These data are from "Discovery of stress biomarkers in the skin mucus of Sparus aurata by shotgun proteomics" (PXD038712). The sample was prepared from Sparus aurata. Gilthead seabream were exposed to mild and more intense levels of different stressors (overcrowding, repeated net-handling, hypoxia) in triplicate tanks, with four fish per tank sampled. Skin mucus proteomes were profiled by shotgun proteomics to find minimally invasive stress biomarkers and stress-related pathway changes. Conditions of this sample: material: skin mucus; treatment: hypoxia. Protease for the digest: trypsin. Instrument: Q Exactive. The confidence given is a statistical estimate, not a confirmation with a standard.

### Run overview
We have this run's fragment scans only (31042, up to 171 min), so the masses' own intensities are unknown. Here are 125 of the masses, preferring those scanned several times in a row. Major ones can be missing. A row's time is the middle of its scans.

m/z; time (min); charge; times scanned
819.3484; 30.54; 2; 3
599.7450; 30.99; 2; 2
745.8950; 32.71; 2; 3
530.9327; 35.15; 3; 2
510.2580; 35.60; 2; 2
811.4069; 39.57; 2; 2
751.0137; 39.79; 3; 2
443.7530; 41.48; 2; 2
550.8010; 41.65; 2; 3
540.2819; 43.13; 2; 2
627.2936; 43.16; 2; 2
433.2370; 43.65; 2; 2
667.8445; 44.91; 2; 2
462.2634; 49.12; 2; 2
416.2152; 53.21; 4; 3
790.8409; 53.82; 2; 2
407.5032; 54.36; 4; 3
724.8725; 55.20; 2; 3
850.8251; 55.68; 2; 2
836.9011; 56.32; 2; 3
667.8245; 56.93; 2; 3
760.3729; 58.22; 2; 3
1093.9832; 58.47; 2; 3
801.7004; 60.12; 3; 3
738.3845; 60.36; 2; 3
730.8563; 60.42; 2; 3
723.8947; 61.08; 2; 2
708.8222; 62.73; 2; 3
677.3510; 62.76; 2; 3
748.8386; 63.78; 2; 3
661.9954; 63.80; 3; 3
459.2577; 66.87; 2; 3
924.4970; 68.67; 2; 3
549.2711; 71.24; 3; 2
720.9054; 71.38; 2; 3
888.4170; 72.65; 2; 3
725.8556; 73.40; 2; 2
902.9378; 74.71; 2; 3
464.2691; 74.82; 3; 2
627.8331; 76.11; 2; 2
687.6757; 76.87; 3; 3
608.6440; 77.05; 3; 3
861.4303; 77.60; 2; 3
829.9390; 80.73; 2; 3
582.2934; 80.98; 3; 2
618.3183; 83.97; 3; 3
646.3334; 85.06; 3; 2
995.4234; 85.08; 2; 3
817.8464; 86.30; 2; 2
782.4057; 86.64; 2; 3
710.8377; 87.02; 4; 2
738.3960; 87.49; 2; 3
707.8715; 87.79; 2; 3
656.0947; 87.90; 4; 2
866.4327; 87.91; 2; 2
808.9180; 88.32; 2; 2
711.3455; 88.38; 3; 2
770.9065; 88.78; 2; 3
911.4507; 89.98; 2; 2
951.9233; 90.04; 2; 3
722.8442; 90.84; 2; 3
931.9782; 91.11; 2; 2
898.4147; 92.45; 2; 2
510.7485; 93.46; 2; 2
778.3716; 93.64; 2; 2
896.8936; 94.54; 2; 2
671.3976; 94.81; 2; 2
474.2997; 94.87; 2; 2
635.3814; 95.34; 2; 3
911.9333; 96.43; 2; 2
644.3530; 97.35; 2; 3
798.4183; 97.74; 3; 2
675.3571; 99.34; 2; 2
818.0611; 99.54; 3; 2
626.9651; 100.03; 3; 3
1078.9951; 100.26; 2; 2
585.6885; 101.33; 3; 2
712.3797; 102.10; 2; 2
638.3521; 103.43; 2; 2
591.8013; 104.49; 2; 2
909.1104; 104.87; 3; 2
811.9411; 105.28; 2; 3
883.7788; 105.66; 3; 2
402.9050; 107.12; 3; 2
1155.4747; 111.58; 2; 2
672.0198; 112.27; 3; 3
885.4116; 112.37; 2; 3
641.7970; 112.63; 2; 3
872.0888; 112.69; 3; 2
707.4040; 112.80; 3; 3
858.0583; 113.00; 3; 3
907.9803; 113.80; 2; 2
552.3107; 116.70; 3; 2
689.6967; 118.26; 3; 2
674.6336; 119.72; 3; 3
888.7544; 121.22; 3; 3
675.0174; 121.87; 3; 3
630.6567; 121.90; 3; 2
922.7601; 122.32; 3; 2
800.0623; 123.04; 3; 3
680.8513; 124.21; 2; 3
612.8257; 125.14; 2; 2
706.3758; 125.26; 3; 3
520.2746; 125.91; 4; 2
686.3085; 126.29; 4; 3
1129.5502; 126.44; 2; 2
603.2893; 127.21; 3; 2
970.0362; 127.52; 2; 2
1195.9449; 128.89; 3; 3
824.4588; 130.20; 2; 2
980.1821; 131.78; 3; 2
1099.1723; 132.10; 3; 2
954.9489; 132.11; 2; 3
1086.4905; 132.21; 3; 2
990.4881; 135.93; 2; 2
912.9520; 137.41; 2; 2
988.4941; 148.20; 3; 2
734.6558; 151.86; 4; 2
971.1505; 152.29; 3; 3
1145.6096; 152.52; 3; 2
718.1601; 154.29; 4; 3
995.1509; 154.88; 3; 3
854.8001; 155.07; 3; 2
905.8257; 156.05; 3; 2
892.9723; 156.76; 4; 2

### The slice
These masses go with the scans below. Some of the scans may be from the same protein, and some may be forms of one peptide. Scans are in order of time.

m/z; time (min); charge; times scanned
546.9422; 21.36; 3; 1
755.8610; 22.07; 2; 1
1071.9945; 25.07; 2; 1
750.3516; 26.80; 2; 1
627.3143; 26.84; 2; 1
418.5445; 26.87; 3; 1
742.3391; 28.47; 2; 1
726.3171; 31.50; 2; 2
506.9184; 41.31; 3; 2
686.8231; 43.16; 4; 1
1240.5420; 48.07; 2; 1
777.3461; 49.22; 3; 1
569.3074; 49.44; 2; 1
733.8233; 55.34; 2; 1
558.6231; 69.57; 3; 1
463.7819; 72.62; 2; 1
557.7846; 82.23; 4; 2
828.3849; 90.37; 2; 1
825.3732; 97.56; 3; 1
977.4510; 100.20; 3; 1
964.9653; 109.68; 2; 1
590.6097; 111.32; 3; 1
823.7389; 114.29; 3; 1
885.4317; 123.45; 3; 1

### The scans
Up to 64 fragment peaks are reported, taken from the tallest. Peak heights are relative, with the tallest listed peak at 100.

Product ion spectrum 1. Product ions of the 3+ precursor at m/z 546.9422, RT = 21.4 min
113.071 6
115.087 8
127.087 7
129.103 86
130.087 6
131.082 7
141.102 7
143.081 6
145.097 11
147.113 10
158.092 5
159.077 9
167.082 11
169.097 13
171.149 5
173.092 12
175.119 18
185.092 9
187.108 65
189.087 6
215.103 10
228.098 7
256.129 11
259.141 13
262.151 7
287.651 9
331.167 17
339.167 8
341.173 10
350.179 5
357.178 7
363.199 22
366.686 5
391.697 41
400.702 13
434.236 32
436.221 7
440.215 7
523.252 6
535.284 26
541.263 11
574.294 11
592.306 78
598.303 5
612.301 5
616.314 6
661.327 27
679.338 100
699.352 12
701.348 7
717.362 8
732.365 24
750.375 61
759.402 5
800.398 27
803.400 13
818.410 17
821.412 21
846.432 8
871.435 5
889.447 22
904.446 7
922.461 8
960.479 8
Putative IDs:
#1 KMPASTTTAASGTATSR (near certain)
Source protein: Eukaryotic translation initiation factor 3 subunit L (EIF3L, A0A671XI04)
Marked peaks: 115.087: int. AA-28; 131.082: int. AS-28; 141.102: int. PA-28; 143.081: int. AA; 145.097: int. TA-28; 158.092: y1-17; 159.077: int. AS; 169.097: int. PA; 173.092: int. TA; 175.119: y1; 189.087: int. ST; 256.129: int. PAS; 259.141: y5-18^2; 262.151: y2; 287.651: y6-18^2; 331.167: y7-18^2; 350.179: b7-18^2; 357.178: int. PAST; 363.199: y3; 366.686: y8-18^2; 400.702: b8-18^2; 434.236: y4; 436.221: b9-18^2; 535.284: y5; 541.263: precursor-17^3; 574.294: y6-18; 592.306: y6; 598.303: b6-18; 616.314: b6; 661.327: y7-18; 679.338: y7; 699.352: b7-18; 717.362: b7; 732.365: y8-18; 750.375: y8; 800.398: b8-18; 803.400: y9-18; 818.410: b8; 821.412: y9; 871.435: b9-18; 889.447: b9; 904.446: y10-18; 922.461: y10; 960.479: b10

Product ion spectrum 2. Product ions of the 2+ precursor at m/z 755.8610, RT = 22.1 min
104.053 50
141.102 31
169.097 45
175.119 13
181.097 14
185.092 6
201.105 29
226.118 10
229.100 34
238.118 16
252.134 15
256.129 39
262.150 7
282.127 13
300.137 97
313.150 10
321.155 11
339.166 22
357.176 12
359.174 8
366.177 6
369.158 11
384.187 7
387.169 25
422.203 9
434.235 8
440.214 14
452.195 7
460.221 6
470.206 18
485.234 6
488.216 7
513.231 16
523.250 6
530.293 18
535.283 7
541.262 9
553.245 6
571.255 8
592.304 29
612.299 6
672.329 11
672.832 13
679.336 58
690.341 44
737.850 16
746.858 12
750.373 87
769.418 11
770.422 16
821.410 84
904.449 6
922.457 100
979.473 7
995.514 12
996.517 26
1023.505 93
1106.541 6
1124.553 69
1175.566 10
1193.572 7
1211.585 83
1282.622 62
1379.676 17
Compared with scan 1, this peptide measures about 128.10 Da lighter. Recurring here: that scan's y2, y4, y5, y6, y7, y8, y9 and y10. Shifted by that mass: that scan's b6 to 488.216 (b5 here).
Putative IDs:
#1 MPASTTTAASGTATSR (near certain)
Source protein: Eukaryotic translation initiation factor 3 subunit L (EIF3L, A0A671XI04)
Marked peaks: 104.053: imm. M; 141.102: int. PA-28; 169.097: int. PA; 175.119: y1; 201.105: a2; 229.100: b2; 238.118: int. PAS-18; 256.129: int. PAS; 262.150: y2; 282.127: b3-18; 300.137: b3; 357.176: int. PAST; 359.174: a4; 369.158: b4-18; 387.169: b4; 434.235: y4; 460.221: a5; 470.206: b5-18; 488.216: b5; 535.283: y5; 571.255: b6-18; 592.304: y6; 679.336: y7; 690.341: y15^2; 746.858: precursor-18^2; 750.373: y8; 821.410: y9; 904.449: y10-18; 922.457: y10; 1023.505: y11; 1106.541: y12-18; 1124.553: y12; 1193.572: y13-18; 1211.585: y13; 1282.622: y14; 1379.676: y15

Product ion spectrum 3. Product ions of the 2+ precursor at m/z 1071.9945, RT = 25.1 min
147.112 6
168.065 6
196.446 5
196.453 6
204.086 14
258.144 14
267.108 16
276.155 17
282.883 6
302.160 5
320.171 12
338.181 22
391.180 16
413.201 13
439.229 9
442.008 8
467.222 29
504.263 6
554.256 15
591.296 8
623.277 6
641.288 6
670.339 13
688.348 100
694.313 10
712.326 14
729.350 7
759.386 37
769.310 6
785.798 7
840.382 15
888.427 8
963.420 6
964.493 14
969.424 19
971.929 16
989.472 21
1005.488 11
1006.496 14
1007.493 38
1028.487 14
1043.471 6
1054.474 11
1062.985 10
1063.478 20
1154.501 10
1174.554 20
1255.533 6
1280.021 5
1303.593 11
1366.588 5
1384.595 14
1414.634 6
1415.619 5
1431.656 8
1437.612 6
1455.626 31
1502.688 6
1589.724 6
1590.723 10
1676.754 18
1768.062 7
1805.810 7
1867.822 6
Putative IDs:
#1 VTHESSAQEGQTEAPSLDEK (near certain)
Source protein: Ubiquitin carboxyl-terminal hydrolase (UCHL3, A0A2R2YUM4)
Marked peaks: 147.112: y1; 258.144: y2-18; 267.108: int. HE; 276.155: y2; 320.171: b3-18; 338.181: b3; 391.180: y3; 413.201: int. PSLD; 439.229: a4; 467.222: b4; 504.263: y4; 554.256: b5; 591.296: y5; 623.277: b6-18; 641.288: b6; 670.339: y6-18; 688.348: y6; 694.313: b7-18; 712.326: b7; 759.386: y7; 840.382: b8; 888.427: y8; 963.420: y18-17^2; 969.424: b9; 971.929: y18^2; 989.472: y9; 1062.985: precursor-18^2; 1063.478: precursor-17^2; 1154.501: b11; 1174.554: y11; 1303.593: y12; 1366.588: b13-18; 1384.595: b13; 1414.634: y13-17; 1431.656: y13; 1437.612: b14-18; 1455.626: b14; 1502.688: y14; 1589.724: y15; 1590.723: y15 isotope; 1676.754: y16; 1805.810: y17; 1867.822: b18

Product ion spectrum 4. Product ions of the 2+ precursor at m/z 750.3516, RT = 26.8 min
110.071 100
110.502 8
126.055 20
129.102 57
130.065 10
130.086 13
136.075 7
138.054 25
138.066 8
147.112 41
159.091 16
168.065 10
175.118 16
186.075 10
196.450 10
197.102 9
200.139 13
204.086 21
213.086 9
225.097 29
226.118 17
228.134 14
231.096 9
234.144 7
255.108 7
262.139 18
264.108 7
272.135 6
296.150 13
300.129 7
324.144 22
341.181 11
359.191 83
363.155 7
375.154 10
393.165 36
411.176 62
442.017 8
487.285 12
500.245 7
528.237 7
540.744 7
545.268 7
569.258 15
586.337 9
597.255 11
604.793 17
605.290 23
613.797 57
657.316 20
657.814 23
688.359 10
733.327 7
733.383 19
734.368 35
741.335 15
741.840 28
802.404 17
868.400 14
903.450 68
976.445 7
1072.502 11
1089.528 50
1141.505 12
Putative IDs:
#1 WSHWTNSNKPDK (near certain)
Source protein: VWFD domain-containing protein (A0A671WTC0)
Marked peaks: 110.071: imm. H; 129.102: y1-18; 130.086: y1-17; 147.112: y1; 159.091: imm. W; 197.102: int. SH-28; 213.086: int. PD; 225.097: int. SH; 262.139: y2; 296.150: int. HW-28; 324.144: int. HW; 341.181: y3-18; 359.191: y3; 393.165: b3-18; 411.176: b3; 487.285: y4; 545.268: y9^2; 569.258: a4; 597.255: b4; 604.793: y10-18^2; 605.290: y10-17^2; 613.797: y10^2; 657.316: y11^2; 657.814: y11^2 isotope; 688.359: y6; 741.840: precursor-17^2; 802.404: y7; 903.450: y8; 1072.502: y9-17; 1089.528: y9; 1141.505: b9

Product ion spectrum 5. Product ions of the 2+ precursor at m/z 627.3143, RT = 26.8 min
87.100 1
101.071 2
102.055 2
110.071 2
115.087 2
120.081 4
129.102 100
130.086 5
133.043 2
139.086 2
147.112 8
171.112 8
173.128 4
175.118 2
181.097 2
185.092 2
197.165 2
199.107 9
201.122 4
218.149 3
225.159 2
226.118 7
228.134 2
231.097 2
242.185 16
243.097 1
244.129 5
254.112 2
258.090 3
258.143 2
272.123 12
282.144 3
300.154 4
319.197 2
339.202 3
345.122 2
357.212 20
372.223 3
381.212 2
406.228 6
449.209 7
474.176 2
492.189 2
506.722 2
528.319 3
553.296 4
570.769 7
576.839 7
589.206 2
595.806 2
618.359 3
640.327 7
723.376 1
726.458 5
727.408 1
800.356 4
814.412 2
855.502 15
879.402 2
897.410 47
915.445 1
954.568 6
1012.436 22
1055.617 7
Putative IDs:
#1 LKDPC[Carbamidomethyl]SFSTAK (near certain)
Source protein: VWFD domain-containing protein (A0A671WTC0)
Marked peaks: 120.081: imm. F; 129.102: y1-18; 130.086: y1-17; 133.043: imm. C(cam); 147.112: y1; 201.122: y2-17; 218.149: y2; 225.159: b2-17; 242.185: b2; 244.129: int. KD; 258.090: int. PC[Carbamidomethyl]; 319.197: y3; 339.202: b3-18; 345.122: int. PC[Carbamidomethyl]S; 357.212: b3; 406.228: y4; 449.209: y8^2; 492.189: int. PC[Carbamidomethyl]SF; 506.722: y9^2; 553.296: y5; 570.769: y10^2; 640.327: y6; 800.356: y7; 879.402: y8-18; 897.410: y8; 1012.436: y9
Probable second peptide in the scan: TPTVEVVRPQK [z=2] - 199.107: b2; 300.154: b3; 372.223: y3; 528.319: y4; 726.458: y6; 855.502: y7; 954.568: y8; 1055.617: y9

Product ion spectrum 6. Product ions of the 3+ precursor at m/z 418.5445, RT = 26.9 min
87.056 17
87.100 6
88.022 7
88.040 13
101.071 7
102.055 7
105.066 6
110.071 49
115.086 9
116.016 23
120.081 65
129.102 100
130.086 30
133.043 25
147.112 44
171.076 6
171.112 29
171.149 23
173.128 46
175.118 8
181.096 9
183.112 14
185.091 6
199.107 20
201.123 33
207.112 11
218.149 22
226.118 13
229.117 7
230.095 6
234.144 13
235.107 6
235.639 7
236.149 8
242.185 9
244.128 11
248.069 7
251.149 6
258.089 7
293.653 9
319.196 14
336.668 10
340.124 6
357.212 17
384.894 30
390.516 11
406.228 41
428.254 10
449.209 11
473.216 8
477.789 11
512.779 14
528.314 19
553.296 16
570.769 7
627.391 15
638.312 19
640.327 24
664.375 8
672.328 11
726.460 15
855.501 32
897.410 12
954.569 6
The same neutral mass as scan 5, at another charge and at about the same time. Shared peaks include that scan's y2, y3, y4, y5, y6, y8, y8^2 and y10^2.
Putative IDs:
#1 LKDPC[Carbamidomethyl]SFSTAK (near certain)
Source protein: VWFD domain-containing protein (A0A671WTC0)
Marked peaks: 88.040: imm. D; 120.081: imm. F; 129.102: y1-18; 130.086: y1-17; 133.043: imm. C(cam); 147.112: y1; 201.123: y2-17; 218.149: y2; 242.185: b2; 319.196: y3; 357.212: b3; 406.228: y4; 449.209: y8^2; 553.296: y5; 570.769: y10^2; 640.327: y6; 897.410: y8
Probable second peptide in the scan: TPTVEVVRPQK [z=3] - 199.107: b2; 627.391: y5; 726.460: y6; 855.501: y7; 954.569: y8

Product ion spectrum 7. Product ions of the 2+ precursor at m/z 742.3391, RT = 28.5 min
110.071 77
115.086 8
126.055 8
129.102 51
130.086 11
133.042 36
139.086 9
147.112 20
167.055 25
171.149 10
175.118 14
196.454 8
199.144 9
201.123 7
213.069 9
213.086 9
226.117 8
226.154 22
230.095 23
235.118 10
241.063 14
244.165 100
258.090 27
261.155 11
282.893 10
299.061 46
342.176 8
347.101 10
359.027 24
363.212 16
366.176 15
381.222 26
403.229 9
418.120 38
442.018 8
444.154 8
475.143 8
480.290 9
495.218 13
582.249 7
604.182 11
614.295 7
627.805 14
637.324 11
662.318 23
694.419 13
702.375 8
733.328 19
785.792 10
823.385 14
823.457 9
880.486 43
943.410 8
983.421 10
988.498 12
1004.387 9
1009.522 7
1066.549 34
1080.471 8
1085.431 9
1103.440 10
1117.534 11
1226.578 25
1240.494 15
Putative IDs:
#1 C[Carbamidomethyl]PC[Carbamidomethyl]GEGETLVHPK (near certain)
Source protein: VWFD domain-containing protein (A0A671WTC0)
Marked peaks: 110.071: imm. H; 129.102: y1-18; 130.086: y1-17; 133.042: a1; 147.112: y1; 226.154: y2-18; 230.095: a2; 235.118: int. HP; 244.165: y2; 258.090: b2; 347.101: int. C[Carbamidomethyl]GE; 363.212: y3-18; 381.222: y3; 403.229: y7-18^2; 418.120: b3; 444.154: int. PC[Carbamidomethyl]GE; 475.143: b4; 480.290: y4; 604.182: b5; 662.318: y12^2; 694.419: y6; 733.328: precursor-18^2; 823.457: y7; 880.486: y8; 1009.522: y9; 1066.549: y10; 1085.431: b10-18; 1103.440: b10; 1226.578: y11; 1240.494: b11

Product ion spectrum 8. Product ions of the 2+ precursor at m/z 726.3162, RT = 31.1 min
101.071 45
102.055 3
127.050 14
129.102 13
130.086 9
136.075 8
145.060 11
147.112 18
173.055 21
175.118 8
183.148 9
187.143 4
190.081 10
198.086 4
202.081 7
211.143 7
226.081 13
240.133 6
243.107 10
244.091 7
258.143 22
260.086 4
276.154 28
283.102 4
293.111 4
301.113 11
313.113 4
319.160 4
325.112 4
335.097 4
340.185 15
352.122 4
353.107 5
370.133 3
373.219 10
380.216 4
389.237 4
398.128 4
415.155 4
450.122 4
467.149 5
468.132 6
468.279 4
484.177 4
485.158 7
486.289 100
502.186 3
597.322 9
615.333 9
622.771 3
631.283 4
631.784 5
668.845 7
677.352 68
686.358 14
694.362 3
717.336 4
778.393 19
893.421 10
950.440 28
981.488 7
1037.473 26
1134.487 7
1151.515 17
Putative IDs:
#1 GDQNSGDYEPIEK (near certain)
Source protein: VWFD domain-containing protein (A0A671WTC0)
Marked peaks: 101.071: imm. Q; 102.055: imm. E; 129.102: y1-18; 130.086: y1-17; 136.075: imm. Y; 145.060: a2; 147.112: y1; 173.055: b2; 183.148: int. PI-28; 202.081: int. NS; 211.143: int. PI; 243.107: int. QN; 244.091: int. DQ; 258.143: y2-18; 260.086: int. SGD; 276.154: y2; 283.102: b3-18; 293.111: int. YE; 301.113: b3; 340.185: int. EPI; 389.237: y3; 398.128: b4-17; 415.155: b4; 468.279: y4-18; 484.177: b5-18; 485.158: b5-17; 486.289: y4; 502.186: b5; 597.322: y5-18; 615.333: y5; 631.283: y11-18^2; 631.784: y11-18^2 isotope; 778.393: y6; 893.421: y7; 950.440: y8; 1037.473: y9; 1134.487: y10-17; 1151.515: y10

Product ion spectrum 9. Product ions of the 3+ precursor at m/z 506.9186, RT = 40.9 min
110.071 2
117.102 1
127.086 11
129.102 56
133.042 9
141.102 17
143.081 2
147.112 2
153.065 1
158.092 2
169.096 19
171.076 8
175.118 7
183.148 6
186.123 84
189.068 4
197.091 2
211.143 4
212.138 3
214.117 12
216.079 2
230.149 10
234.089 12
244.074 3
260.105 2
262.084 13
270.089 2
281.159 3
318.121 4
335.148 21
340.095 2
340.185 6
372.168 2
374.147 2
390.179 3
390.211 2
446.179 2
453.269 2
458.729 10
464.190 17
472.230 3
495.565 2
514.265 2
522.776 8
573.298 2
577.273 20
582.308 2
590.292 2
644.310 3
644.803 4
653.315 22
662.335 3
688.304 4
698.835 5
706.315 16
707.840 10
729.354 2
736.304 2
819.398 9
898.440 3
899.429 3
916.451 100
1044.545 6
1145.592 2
Putative IDs:
#1 NVC[Carbamidomethyl]TKPLEIEC[Carbamidomethyl]R (near certain)
Source protein: VWFD domain-containing protein (A0A671WTC0)
Marked peaks: 133.042: imm. C(cam); 158.092: y1-17; 175.118: y1; 183.148: int. PL-28; 186.123: a2; 197.091: b2-17; 211.143: int. PL; 212.138: int. TK-18; 214.117: b2; 230.149: int. TK; 234.089: int. C[Carbamidomethyl]T-28; 244.074: int. C[Carbamidomethyl]T-18; 260.105: int. VC[Carbamidomethyl]; 262.084: int. C[Carbamidomethyl]T; 318.121: y2-17; 335.148: y2; 340.185: int. PLE; 372.168: int. C[Carbamidomethyl]TK-18; 374.147: b3; 390.179: int. C[Carbamidomethyl]TK; 446.179: y3-18; 453.269: int. PLEI; 458.729: y7^2; 464.190: y3; 514.265: y8-17^2; 522.776: y8^2; 573.298: y9^2; 577.273: y4; 582.308: int. PLEIE; 644.310: y10-18^2; 644.803: y10-17^2; 653.315: y10^2; 688.304: y5-18; 706.315: y5; 819.398: y6; 898.440: y7-18; 899.429: y7-17; 916.451: y7; 1044.545: y8; 1145.592: y9

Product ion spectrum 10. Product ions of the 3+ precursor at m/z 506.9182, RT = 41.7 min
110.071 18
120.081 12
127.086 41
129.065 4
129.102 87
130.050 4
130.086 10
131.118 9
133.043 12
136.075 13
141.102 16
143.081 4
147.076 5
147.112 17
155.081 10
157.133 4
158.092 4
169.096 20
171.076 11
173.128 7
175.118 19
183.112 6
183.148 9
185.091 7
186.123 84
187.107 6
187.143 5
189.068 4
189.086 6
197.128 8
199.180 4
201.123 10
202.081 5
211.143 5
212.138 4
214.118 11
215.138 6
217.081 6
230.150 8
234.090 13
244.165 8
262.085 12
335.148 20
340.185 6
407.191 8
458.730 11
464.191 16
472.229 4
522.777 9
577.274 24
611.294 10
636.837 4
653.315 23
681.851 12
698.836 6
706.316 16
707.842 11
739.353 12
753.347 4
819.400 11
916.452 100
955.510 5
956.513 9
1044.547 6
The same precursor as scan 9. The peaks in common include that scan's y4, y5, y6, y7, y7^2, y8, y8^2 and y10^2.
Putative IDs:
#1 NVC[Carbamidomethyl]TKPLEIEC[Carbamidomethyl]R (near certain)
Source protein: VWFD domain-containing protein (A0A671WTC0)
Marked peaks: 133.043: imm. C(cam); 158.092: y1-17; 175.118: y1; 183.148: int. PL-28; 186.123: a2; 211.143: int. PL; 212.138: int. TK-18; 214.118: b2; 230.150: int. TK; 234.090: int. C[Carbamidomethyl]T-28; 262.085: int. C[Carbamidomethyl]T; 335.148: y2; 340.185: int. PLE; 458.730: y7^2; 464.191: y3; 522.777: y8^2; 577.274: y4; 653.315: y10^2; 706.316: y5; 819.400: y6; 916.452: y7; 1044.547: y8

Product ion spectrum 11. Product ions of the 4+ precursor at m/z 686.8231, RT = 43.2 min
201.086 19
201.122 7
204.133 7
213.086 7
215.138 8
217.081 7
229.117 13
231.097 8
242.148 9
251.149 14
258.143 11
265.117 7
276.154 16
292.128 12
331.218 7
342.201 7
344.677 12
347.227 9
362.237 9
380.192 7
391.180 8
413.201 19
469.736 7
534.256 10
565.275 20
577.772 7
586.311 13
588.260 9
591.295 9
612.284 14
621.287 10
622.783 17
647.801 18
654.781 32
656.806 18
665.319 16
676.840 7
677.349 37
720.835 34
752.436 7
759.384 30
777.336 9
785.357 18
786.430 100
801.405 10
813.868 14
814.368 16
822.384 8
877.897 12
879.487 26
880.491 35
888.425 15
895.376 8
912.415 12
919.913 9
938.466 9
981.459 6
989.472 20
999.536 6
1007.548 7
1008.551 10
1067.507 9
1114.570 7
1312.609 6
Putative IDs:
#1 DESIRVTHESSAQEGQTEAPSLDEK isolated at M+1 (near certain)
Source protein: Ubiquitin carboxyl-terminal hydrolase (UCHL3, A0A2R2YUM4)
Marked peaks: 217.081: a2; 258.143: y2-18; 276.154: y2; 344.677: y6^2; 380.192: y7^2; 391.180: y3; 413.201: int. PSLD; 469.736: b8^2; 534.256: b9^2; 577.772: b10^2; 591.295: y5; 612.284: b11-18^2; 621.287: b11^2; 647.801: b12-18^2; 656.806: b12^2; 720.835: b13^2; 759.384: y7; 785.357: b14^2; 801.405: b7; 813.868: b15^2; 814.368: b15^2 isotope; 877.897: b16^2; 888.425: y8; 919.913: b17-17^2; 938.466: b8; 989.472: y9; 1067.507: b9; 1312.609: b12

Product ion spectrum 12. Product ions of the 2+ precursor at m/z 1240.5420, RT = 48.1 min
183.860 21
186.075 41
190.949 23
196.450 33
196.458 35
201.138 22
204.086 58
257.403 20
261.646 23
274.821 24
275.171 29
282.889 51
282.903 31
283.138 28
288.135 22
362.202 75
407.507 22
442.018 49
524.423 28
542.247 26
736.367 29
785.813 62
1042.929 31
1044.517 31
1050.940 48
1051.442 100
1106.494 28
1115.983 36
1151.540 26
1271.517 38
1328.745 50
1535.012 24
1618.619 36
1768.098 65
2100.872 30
Putative IDs:
#1 SYKPGQTVTMDC[Carbamidomethyl]NTC[Carbamidomethyl]TC[Carbamidomethyl]ISQK isolated at M+1 (very likely)
Source protein: VWFD domain-containing protein (A0A671WTC0)
Marked peaks: 275.171: y2; 283.138: int. PGQ; 362.202: y3; 736.367: y6; 1050.940: y18^2; 1051.442: y18^2 isotope; 1271.517: y10; 1618.619: y13; 2100.872: y18

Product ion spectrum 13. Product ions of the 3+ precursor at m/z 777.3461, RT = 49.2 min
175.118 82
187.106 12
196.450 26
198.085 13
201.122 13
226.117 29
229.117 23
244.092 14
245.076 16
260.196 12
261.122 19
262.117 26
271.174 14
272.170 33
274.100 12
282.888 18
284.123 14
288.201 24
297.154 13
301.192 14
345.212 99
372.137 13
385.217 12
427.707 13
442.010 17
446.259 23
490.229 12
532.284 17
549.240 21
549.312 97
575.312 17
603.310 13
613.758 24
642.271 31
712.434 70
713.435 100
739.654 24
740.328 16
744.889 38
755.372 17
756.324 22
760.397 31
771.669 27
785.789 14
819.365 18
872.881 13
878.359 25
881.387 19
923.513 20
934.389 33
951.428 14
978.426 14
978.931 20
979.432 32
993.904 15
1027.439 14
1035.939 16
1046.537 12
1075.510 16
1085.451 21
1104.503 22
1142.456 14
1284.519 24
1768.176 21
Putative IDs:
#1 [Acetyl]-AFNGHQREDEGIDEDETPTK (near certain)
Source protein: pantothenate kinase (PANK2, A0A671W3C7)
Marked peaks: 261.122: b2; 345.212: y3; 446.259: y4; 549.240: b9^2; 613.758: b10^2; 642.271: b11^2; 739.654: y19^3; 756.324: b13^2; 771.669: precursor-17^3; 819.365: y7; 872.881: y15-17^2; 878.359: b15^2; 881.387: y15^2; 934.389: y8; 978.426: y17^2; 978.931: y17^2 isotope; 979.432: y17^2 2nd isotope; 1104.503: y10

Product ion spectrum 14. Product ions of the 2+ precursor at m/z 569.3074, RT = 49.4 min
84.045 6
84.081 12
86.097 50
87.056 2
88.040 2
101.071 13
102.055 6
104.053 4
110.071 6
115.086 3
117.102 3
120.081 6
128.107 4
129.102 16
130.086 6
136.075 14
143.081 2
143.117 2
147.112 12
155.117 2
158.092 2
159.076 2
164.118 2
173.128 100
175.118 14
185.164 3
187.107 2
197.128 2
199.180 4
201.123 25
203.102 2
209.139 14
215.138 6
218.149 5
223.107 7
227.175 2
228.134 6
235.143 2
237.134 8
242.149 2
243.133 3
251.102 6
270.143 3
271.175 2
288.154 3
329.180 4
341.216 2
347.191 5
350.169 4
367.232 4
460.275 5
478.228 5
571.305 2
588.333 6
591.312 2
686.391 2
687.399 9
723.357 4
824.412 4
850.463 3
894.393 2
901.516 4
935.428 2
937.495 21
Putative IDs:
#1 TVSYVQIEAK (very likely)
Source protein: VWFD domain-containing protein (A0A671WTC0)
Marked peaks: 84.045: imm. E-18; 84.081: imm. K-17; 86.097: imm. L/I; 101.071: imm. Q; 102.055: imm. E; 129.102: y1-18; 130.086: y1-17; 136.075: imm. Y; 147.112: y1; 173.128: a2; 187.107: int. VS; 201.123: b2; 215.138: int. IE-28; 218.149: y2; 223.107: int. SY-28; 228.134: int. VQ; 242.149: int. QI; 243.133: int. IE; 251.102: int. SY; 270.143: b3-18; 288.154: b3; 329.180: y3-18; 341.216: int. VQI; 347.191: y3; 350.169: int. VSY; 460.275: y4; 478.228: int. SYVQ; 571.305: y5-17; 588.333: y5; 687.399: y6; 850.463: y7; 937.495: y8

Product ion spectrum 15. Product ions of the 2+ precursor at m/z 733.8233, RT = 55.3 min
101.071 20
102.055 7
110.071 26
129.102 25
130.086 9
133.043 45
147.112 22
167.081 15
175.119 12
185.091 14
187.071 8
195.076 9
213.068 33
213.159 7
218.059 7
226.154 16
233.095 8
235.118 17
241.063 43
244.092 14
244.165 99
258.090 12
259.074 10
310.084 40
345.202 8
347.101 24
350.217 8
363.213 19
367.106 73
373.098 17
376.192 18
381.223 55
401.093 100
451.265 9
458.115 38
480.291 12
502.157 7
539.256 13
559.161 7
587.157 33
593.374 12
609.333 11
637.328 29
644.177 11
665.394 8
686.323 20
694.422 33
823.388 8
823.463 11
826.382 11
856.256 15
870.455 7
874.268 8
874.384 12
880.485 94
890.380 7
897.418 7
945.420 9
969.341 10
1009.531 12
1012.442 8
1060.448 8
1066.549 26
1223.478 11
Relative to scan 7, this peptide measures about 17.03 Da lighter. The peaks in common include that scan's y2, y3, y4, y6, y7, y8, y9 and y10. Moved by the same mass: scan 7's b2 to 241.063, b3 to 401.093, b4 to 458.115, b5 to 587.157, b11 to 1223.478.
Putative IDs:
#1 C[Pyro-carbamidomethyl]PC[Carbamidomethyl]GEGETLVHPK (likely)
Source protein: VWFD domain-containing protein (A0A671WTC0), if the peptide is right
Marked peaks: 102.055: imm. E; 110.071: imm. H; 129.102: y1-18; 130.086: y1-17; 133.043: imm. C(cam); 147.112: y1; 187.071: int. GE; 213.068: a2; 213.159: int. LV; 218.059: int. C[Carbamidomethyl]G; 226.154: y2-18; 235.118: int. HP; 241.063: b2; 244.092: int. GEG; 244.165: y2; 258.090: int. PC[Carbamidomethyl]; 347.101: int. C[Carbamidomethyl]GE; 350.217: int. LVH; 363.213: y3-18; 373.098: a3; 381.223: y3; 401.093: b3; 451.265: int. TLVH; 458.115: b4; 480.291: y4; 559.161: a5; 587.157: b5; 593.374: y5; 644.177: b6; 694.422: y6; 823.463: y7; 856.256: b8-18; 874.268: b8; 880.485: y8; 969.341: b9-18; 1009.531: y9; 1066.549: y10; 1223.478: b11

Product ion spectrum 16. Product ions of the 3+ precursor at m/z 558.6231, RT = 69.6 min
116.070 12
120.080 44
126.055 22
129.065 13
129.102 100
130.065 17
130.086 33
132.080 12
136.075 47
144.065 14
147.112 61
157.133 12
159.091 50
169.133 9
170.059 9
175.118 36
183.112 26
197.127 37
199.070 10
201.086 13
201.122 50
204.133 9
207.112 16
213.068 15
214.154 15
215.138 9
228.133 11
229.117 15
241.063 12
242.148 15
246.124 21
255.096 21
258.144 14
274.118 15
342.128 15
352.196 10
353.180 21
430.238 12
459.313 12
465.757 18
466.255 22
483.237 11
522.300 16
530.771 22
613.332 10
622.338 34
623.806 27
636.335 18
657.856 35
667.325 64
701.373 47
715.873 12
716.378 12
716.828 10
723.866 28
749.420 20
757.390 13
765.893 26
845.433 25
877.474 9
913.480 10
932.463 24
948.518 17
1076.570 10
Putative IDs:
#1 [Acetyl]-TESAEAIAADVDRKR (very likely)
Source protein: DELTA-sagatoxin-Srs1a-like (apnl, A0A671XUX8)
Marked peaks: 116.070: a1; 144.065: b1; 175.118: y1; 255.096: b2-18; 342.128: b3-18; 430.238: y7^2; 459.313: y3; 465.757: y8^2; 522.300: y9^2; 613.332: y11-18^2; 622.338: y11^2; 657.856: y12^2; 701.373: y13^2; 765.893: y14^2; 913.480: y8-17

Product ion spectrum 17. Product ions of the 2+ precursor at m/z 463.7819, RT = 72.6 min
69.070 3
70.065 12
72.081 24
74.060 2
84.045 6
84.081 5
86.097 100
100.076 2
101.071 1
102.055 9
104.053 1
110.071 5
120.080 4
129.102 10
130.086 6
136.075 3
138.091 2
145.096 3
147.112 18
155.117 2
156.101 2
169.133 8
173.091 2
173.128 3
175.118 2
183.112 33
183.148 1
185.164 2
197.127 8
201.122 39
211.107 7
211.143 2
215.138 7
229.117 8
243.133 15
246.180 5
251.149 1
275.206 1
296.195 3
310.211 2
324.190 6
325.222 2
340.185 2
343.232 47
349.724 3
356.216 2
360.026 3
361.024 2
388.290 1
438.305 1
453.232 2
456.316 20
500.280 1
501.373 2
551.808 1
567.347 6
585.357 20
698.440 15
Putative IDs:
#1 EVIELPVK (near certain)
Source protein: 26S proteasome regulatory subunit 8 (PSMC5, A0A671UJ01)
Marked peaks: 70.065: imm. P; 72.081: imm. V; 84.045: imm. E-18; 84.081: imm. K-17; 86.097: imm. L/I; 102.055: a1; 129.102: y1-18; 130.086: y1-17; 147.112: y1; 169.133: int. PV-28; 183.148: int. LP-28; 197.127: int. PV; 201.122: a2; 211.107: b2-18; 211.143: int. LP; 215.138: int. IE-28; 229.117: b2; 243.133: int. IE; 246.180: y2; 310.211: int. LPV; 324.190: b3-18; 325.222: y3-18; 340.185: int. ELP; 343.232: y3; 349.724: y6^2; 356.216: int. IEL; 438.305: y4-18; 453.232: b4-18; 456.316: y4; 567.347: y5-18; 585.357: y5; 698.440: y6

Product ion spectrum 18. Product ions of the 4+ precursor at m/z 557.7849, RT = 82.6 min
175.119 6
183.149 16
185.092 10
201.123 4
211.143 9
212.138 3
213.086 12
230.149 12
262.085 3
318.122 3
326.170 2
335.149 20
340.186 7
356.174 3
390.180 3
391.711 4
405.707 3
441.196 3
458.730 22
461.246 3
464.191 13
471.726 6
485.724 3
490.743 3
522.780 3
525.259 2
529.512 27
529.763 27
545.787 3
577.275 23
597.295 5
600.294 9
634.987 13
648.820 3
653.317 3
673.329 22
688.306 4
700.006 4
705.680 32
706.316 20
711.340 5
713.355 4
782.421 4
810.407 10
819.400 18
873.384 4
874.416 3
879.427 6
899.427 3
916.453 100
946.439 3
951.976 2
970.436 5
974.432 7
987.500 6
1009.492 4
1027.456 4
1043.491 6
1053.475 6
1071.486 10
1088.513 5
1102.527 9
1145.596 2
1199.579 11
Compared with scan 9, this peptide measures about 709.38 Da heavier. Shared peaks include that scan's y4, y5, y6, y7, y7^2, y8^2, y9 and y10^2.
Putative IDs:
#1 IPDLDRNVC[Carbamidomethyl]TKPLEIEC[Carbamidomethyl]R (near certain)
Source protein: VWFD domain-containing protein (A0A671WTC0)
Marked peaks: 175.119: y1; 183.149: a2; 185.092: int. PD-28; 211.143: b2; 212.138: int. TK-18; 213.086: int. PD; 230.149: int. TK; 262.085: int. C[Carbamidomethyl]T; 318.122: y2-17; 326.170: b3; 335.149: y2; 340.186: int. PLE; 390.180: int. C[Carbamidomethyl]TK; 441.196: int. PDLD; 458.730: y7^2; 464.191: y3; 522.780: y8^2; 529.512: y17^4; 529.763: y17^4 isotope; 577.275: y4; 597.295: y14^3; 634.987: y15^3; 653.317: y10^2; 673.329: y16^3; 688.306: y5-18; 705.680: y17^3; 706.316: y5; 711.340: int. PDLDRN; 819.400: y6; 899.427: y7-17; 916.453: y7; 951.976: y15^2; 1009.492: y16^2; 1145.596: y9

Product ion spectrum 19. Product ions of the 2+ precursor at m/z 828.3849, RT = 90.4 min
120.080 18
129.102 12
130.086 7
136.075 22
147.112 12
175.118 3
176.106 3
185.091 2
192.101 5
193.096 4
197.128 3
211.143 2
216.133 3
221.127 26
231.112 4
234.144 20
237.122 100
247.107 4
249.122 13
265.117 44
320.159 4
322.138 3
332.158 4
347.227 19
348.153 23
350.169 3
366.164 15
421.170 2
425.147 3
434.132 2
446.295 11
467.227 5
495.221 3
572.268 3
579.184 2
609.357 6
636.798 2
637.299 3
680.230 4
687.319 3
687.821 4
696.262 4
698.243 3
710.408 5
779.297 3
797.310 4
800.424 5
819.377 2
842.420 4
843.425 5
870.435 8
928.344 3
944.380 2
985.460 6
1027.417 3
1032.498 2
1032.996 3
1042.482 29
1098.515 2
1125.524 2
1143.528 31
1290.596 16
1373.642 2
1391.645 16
Putative IDs:
#1 TYTFTGDC[Carbamidomethyl]TYVLSK (near certain)
Source protein: VWFD domain-containing protein (A0A671WTC0)
Marked peaks: 120.080: imm. F; 129.102: y1-18; 130.086: y1-17; 136.075: imm. Y; 147.112: y1; 216.133: y2-18; 221.127: int. TF-28; 231.112: int. TF-18; 234.144: y2; 237.122: a2; 247.107: b2-18; 249.122: int. TF; 265.117: b2; 332.158: int. TFT-18; 347.227: y3; 348.153: b3-18; 350.169: int. TFT; 366.164: b3; 421.170: int. FTGD; 425.147: int. C[Carbamidomethyl]TY; 434.132: int. TGDC[Carbamidomethyl]; 446.295: y4; 495.221: b4-18; 572.268: y10^2; 609.357: y5; 636.798: y11-18^2; 637.299: y11-18^2 isotope; 687.319: y12-18^2; 687.821: y12-18^2 isotope; 710.408: y6; 819.377: precursor-18^2; 870.435: y7; 928.344: b8-18; 985.460: y8; 1042.482: y9; 1125.524: y10-18; 1143.528: y10; 1290.596: y11; 1373.642: y12-18; 1391.645: y12

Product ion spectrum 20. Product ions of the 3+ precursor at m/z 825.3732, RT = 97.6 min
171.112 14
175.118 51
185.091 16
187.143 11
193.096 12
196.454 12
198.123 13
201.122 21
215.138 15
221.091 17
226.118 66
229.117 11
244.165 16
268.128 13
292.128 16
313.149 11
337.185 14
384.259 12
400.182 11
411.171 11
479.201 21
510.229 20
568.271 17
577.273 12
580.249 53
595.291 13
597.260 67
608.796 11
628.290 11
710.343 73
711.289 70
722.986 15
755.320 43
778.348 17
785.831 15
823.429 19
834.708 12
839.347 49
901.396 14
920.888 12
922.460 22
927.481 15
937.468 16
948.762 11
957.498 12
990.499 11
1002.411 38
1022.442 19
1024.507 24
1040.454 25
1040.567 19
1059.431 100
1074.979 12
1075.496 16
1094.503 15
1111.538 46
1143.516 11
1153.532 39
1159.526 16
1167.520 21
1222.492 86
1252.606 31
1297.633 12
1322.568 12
Putative IDs:
#1 KYMTAC[Carbamidomethyl]PSTLVYGYQMTSC[Carbamidomethyl]GR (near certain)
Source protein: VWFD domain-containing protein (A0A671WTC0)
Marked peaks: 175.118: y1; 185.091: int. PS; 187.143: int. TL-28; 193.096: int. YG-28; 215.138: int. TL; 221.091: int. YG; 292.128: int. YQ; 411.171: y7-18^2; 479.201: y4; 568.271: b10-18^2; 577.273: b10^2; 580.249: y5; 595.291: b5; 711.289: y6; 755.320: b6; 839.347: y7; 1002.411: y8; 1022.442: b9-18; 1040.454: b9; 1059.431: y9; 1153.532: b10; 1222.492: y10; 1252.606: b11

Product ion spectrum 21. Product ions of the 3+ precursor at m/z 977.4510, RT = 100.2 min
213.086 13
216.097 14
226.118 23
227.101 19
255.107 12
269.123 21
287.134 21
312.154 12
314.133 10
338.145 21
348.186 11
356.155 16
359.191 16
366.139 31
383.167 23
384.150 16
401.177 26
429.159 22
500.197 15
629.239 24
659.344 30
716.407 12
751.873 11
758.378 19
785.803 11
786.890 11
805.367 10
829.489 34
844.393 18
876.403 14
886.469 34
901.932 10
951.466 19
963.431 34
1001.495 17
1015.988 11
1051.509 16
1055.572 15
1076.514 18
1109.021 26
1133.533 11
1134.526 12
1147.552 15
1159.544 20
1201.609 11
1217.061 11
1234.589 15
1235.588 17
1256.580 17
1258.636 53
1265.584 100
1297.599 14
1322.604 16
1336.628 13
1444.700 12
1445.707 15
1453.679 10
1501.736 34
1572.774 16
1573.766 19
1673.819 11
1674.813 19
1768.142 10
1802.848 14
Putative IDs:
#1 AGGTNPDTDAEVETAGWGSLDNLGSRPDK (near certain)
Source protein: trypsin (cfd, A0A671XUH9)
Marked peaks: 213.086: int. PD; 216.097: int. TN; 269.123: b4-18; 287.134: b4; 314.133: int. PDT; 359.191: y3; 383.167: b5-18; 384.150: b5-17; 401.177: b5; 429.159: int. PDTD; 500.197: int. PDTDA; 629.239: int. PDTDAE; 659.344: y6; 786.890: y15^2; 886.469: y8; 901.932: y17^2; 951.466: y18^2; 1001.495: y9; 1015.988: y19^2; 1051.509: y20^2; 1109.021: y21^2; 1159.544: y22^2; 1201.609: y11; 1217.061: y23^2; 1256.580: y24-18^2; 1258.636: y12; 1265.584: y24^2; 1322.604: y25^2; 1444.700: y13; 1445.707: y13 isotope; 1501.736: y14; 1572.774: y15; 1573.766: y15 isotope; 1673.819: y16; 1674.813: y16 isotope; 1802.848: y17

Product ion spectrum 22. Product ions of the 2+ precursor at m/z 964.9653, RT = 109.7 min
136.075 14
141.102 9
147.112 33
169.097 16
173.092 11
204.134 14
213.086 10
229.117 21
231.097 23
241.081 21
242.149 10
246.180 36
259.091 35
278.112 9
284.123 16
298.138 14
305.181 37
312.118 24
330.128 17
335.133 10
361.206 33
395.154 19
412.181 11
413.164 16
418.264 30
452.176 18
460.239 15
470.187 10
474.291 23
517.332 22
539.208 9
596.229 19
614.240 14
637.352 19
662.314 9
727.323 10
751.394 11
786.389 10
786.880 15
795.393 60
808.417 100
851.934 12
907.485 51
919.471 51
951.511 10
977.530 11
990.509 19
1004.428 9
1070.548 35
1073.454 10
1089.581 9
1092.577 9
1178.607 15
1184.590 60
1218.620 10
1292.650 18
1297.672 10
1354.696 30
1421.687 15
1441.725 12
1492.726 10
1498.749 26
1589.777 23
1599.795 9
Putative IDs:
#1 EEATGSGINYVGNYLDVK (near certain)
Source protein: DELTA-sagatoxin-Srs1a-like (apnl, A0A671XUX8)
Marked peaks: 136.075: imm. Y; 147.112: y1; 173.092: int. AT; 229.117: int. LD; 231.097: a2; 241.081: b2-18; 246.180: y2; 259.091: b2; 278.112: int. NY; 312.118: b3-18; 330.128: b3; 335.133: int. GNY; 361.206: y3; 413.164: b4-18; 470.187: b5-18; 474.291: y4; 614.240: b7-18; 637.352: y5; 727.323: b8-18; 751.394: y6; 808.417: y7; 907.485: y8; 1004.428: b10-18; 1070.548: y9; 1184.590: y10; 1297.672: y11; 1354.696: y12; 1441.725: y13; 1498.749: y14; 1599.795: y15
Probable second peptide in the scan: AAVAWEPGKPLSIEEVEVAPPNAHEVR [z=3] - 242.149: b3; 919.471: y8; 990.509: y9; 1089.581: y10; 1218.620: y11

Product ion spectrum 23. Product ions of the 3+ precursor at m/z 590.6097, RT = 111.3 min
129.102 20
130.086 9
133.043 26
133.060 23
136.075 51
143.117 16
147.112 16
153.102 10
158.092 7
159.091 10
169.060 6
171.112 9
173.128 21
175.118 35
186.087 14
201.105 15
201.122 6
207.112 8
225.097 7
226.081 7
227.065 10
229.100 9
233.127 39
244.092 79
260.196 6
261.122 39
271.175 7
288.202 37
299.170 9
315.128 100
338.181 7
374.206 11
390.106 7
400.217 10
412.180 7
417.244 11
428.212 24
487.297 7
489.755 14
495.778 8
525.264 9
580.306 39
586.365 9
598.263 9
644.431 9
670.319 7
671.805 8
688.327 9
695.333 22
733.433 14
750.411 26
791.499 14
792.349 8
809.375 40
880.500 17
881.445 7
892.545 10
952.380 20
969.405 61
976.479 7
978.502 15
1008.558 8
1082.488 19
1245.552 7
Putative IDs:
#1 DQAIPYIC[Carbamidomethyl]NDYEIR (near certain)
Source protein: VWFD domain-containing protein (A0A671WTC0)
Marked peaks: 133.043: imm. C(cam); 136.075: imm. Y; 158.092: y1-17; 175.118: y1; 226.081: b2-18; 227.065: b2-17; 233.127: int. PY-28; 244.092: b2; 261.122: int. PY; 271.175: y2-17; 288.202: y2; 315.128: b3; 374.206: int. IPY; 390.106: int. C[Carbamidomethyl]ND; 400.217: y3-17; 417.244: y3; 428.212: b4; 525.264: b5; 580.306: y4; 670.319: b6-18; 671.805: y10^2; 688.327: b6; 695.333: y5; 792.349: y6-17; 809.375: y6; 952.380: y7-17; 969.405: y7; 1082.488: y8; 1245.552: y9

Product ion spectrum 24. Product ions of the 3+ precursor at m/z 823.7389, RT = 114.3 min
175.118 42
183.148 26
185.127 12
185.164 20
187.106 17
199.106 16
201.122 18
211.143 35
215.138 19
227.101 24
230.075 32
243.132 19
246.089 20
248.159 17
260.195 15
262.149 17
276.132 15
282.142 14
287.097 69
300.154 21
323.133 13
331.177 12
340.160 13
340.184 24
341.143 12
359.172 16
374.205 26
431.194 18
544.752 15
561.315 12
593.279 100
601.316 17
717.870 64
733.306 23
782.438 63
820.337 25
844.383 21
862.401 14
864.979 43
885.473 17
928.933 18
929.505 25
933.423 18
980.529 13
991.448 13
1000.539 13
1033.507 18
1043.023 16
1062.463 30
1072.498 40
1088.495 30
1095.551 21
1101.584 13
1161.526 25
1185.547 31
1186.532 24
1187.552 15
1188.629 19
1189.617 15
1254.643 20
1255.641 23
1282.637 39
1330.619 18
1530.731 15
Putative IDs:
#1 DNGVPLETLTVYQTAEHPDLEK (toss-up)
Source protein: Uroporphyrinogen-III synthase (UROS, A0A671Y4L0), if the peptide is right
Marked peaks: 230.075: b2; 287.097: b3; 601.316: y5; 1330.619: y11; 1530.731: y13

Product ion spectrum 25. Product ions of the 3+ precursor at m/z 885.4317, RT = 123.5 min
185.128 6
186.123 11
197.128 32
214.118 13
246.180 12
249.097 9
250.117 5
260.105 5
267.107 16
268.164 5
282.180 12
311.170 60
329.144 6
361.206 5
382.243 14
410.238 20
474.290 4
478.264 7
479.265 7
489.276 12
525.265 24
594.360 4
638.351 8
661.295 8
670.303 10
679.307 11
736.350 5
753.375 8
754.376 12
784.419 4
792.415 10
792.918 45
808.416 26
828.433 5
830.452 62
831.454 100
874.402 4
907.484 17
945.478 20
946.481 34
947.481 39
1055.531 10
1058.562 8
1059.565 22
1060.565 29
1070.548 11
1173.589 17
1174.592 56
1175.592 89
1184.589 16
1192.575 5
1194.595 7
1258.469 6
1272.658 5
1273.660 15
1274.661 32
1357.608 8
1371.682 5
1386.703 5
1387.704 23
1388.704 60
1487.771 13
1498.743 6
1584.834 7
Relative to scan 22, this peptide measures about 725.36 Da heavier. Shared peaks include scan 22's y2, y3, y4, y7, y8, y9, y10 and y14.
Putative IDs:
#1 EHGFVREEATGSGINYVGNYLDVK (very likely)
Source protein: DELTA-sagatoxin-Srs1a-like (apnl, A0A671XUX8)
Marked peaks: 246.180: y2; 249.097: b2-18; 267.107: b2; 361.206: y3; 474.290: y4; 670.303: b13-18^2; 679.307: b13^2; 808.416: y7; 874.402: b16^2; 907.484: y8; 1070.548: y9; 1184.589: y10; 1194.595: y22^2; 1357.608: b13; 1498.743: y14

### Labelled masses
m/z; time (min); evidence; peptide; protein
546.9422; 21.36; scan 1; KMPASTTTAASGTATSR; EIF3L
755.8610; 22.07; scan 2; MPASTTTAASGTATSR; EIF3L
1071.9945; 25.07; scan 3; VTHESSAQEGQTEAPSLDEK; UCHL3
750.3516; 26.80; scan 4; WSHWTNSNKPDK; VWFD domain-containing protein (A0A671WTC0)
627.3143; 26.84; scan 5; LKDPC[Carbamidomethyl]SFSTAK; VWFD domain-containing protein (A0A671WTC0)
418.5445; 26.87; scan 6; LKDPC[Carbamidomethyl]SFSTAK; VWFD domain-containing protein (A0A671WTC0)
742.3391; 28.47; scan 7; C[Carbamidomethyl]PC[Carbamidomethyl]GEGETLVHPK; VWFD domain-containing protein (A0A671WTC0)
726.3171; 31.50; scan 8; GDQNSGDYEPIEK; VWFD domain-containing protein (A0A671WTC0)
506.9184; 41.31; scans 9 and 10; NVC[Carbamidomethyl]TKPLEIEC[Carbamidomethyl]R; VWFD domain-containing protein (A0A671WTC0)
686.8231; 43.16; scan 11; DESIRVTHESSAQEGQTEAPSLDEK isolated at M+1; UCHL3
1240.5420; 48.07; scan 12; SYKPGQTVTMDC[Carbamidomethyl]NTC[Carbamidomethyl]TC[Carbamidomethyl]ISQK isolated at M+1; VWFD domain-containing protein (A0A671WTC0)
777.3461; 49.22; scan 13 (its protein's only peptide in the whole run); [Acetyl]-AFNGHQREDEGIDEDETPTK; PANK2 (rests on one peptide)
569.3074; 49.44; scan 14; TVSYVQIEAK; VWFD domain-containing protein (A0A671WTC0)
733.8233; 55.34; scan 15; C[Pyro-carbamidomethyl]PC[Carbamidomethyl]GEGETLVHPK (uncertain); VWFD domain-containing protein (A0A671WTC0), if the peptide is right
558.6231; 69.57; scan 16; [Acetyl]-TESAEAIAADVDRKR; apnl
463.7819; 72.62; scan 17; EVIELPVK; PSMC5
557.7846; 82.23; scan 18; IPDLDRNVC[Carbamidomethyl]TKPLEIEC[Carbamidomethyl]R; VWFD domain-containing protein (A0A671WTC0)
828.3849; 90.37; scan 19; TYTFTGDC[Carbamidomethyl]TYVLSK; VWFD domain-containing protein (A0A671WTC0)
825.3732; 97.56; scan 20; KYMTAC[Carbamidomethyl]PSTLVYGYQMTSC[Carbamidomethyl]GR; VWFD domain-containing protein (A0A671WTC0)
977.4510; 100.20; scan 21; AGGTNPDTDAEVETAGWGSLDNLGSRPDK; cfd
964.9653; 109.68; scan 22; EEATGSGINYVGNYLDVK; apnl
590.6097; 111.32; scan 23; DQAIPYIC[Carbamidomethyl]NDYEIR; VWFD domain-containing protein (A0A671WTC0)
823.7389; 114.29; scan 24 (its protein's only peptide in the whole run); DNGVPLETLTVYQTAEHPDLEK (uncertain); UROS, if the peptide is right (rests on one peptide)
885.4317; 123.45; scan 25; EHGFVREEATGSGINYVGNYLDVK; apnl

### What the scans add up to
- Scans 1 and 2: 2 peptides of Eukaryotic translation initiation factor 3 subunit L (EIF3L, A0A671XI04). These scans cover residues 520-536 of its 536 residues.
- Scans 3 and 11: 2 peptides of Ubiquitin carboxyl-terminal hydrolase (UCHL3, A0A2R2YUM4). These scans cover residues 141-165 of its 232 residues.
- Scans 4, 5, 6, 7, 8, 9, 10, 12, 14, 18, 19, 20 and 23: 11 peptides of VWFD domain-containing protein (A0A671WTC0). These scans cover residues 96-105, 377-390, 535-545, 621-641, 683-695, 792-812, 1232-1274 and 1303-1316 of its 1322 residues. Scan 15 may belong here too.
- Scans 16, 22 and 25: 3 peptides of DELTA-sagatoxin-Srs1a-like (apnl, A0A671XUX8). These scans cover residues 2-16 and 135-158 of its 186 residues.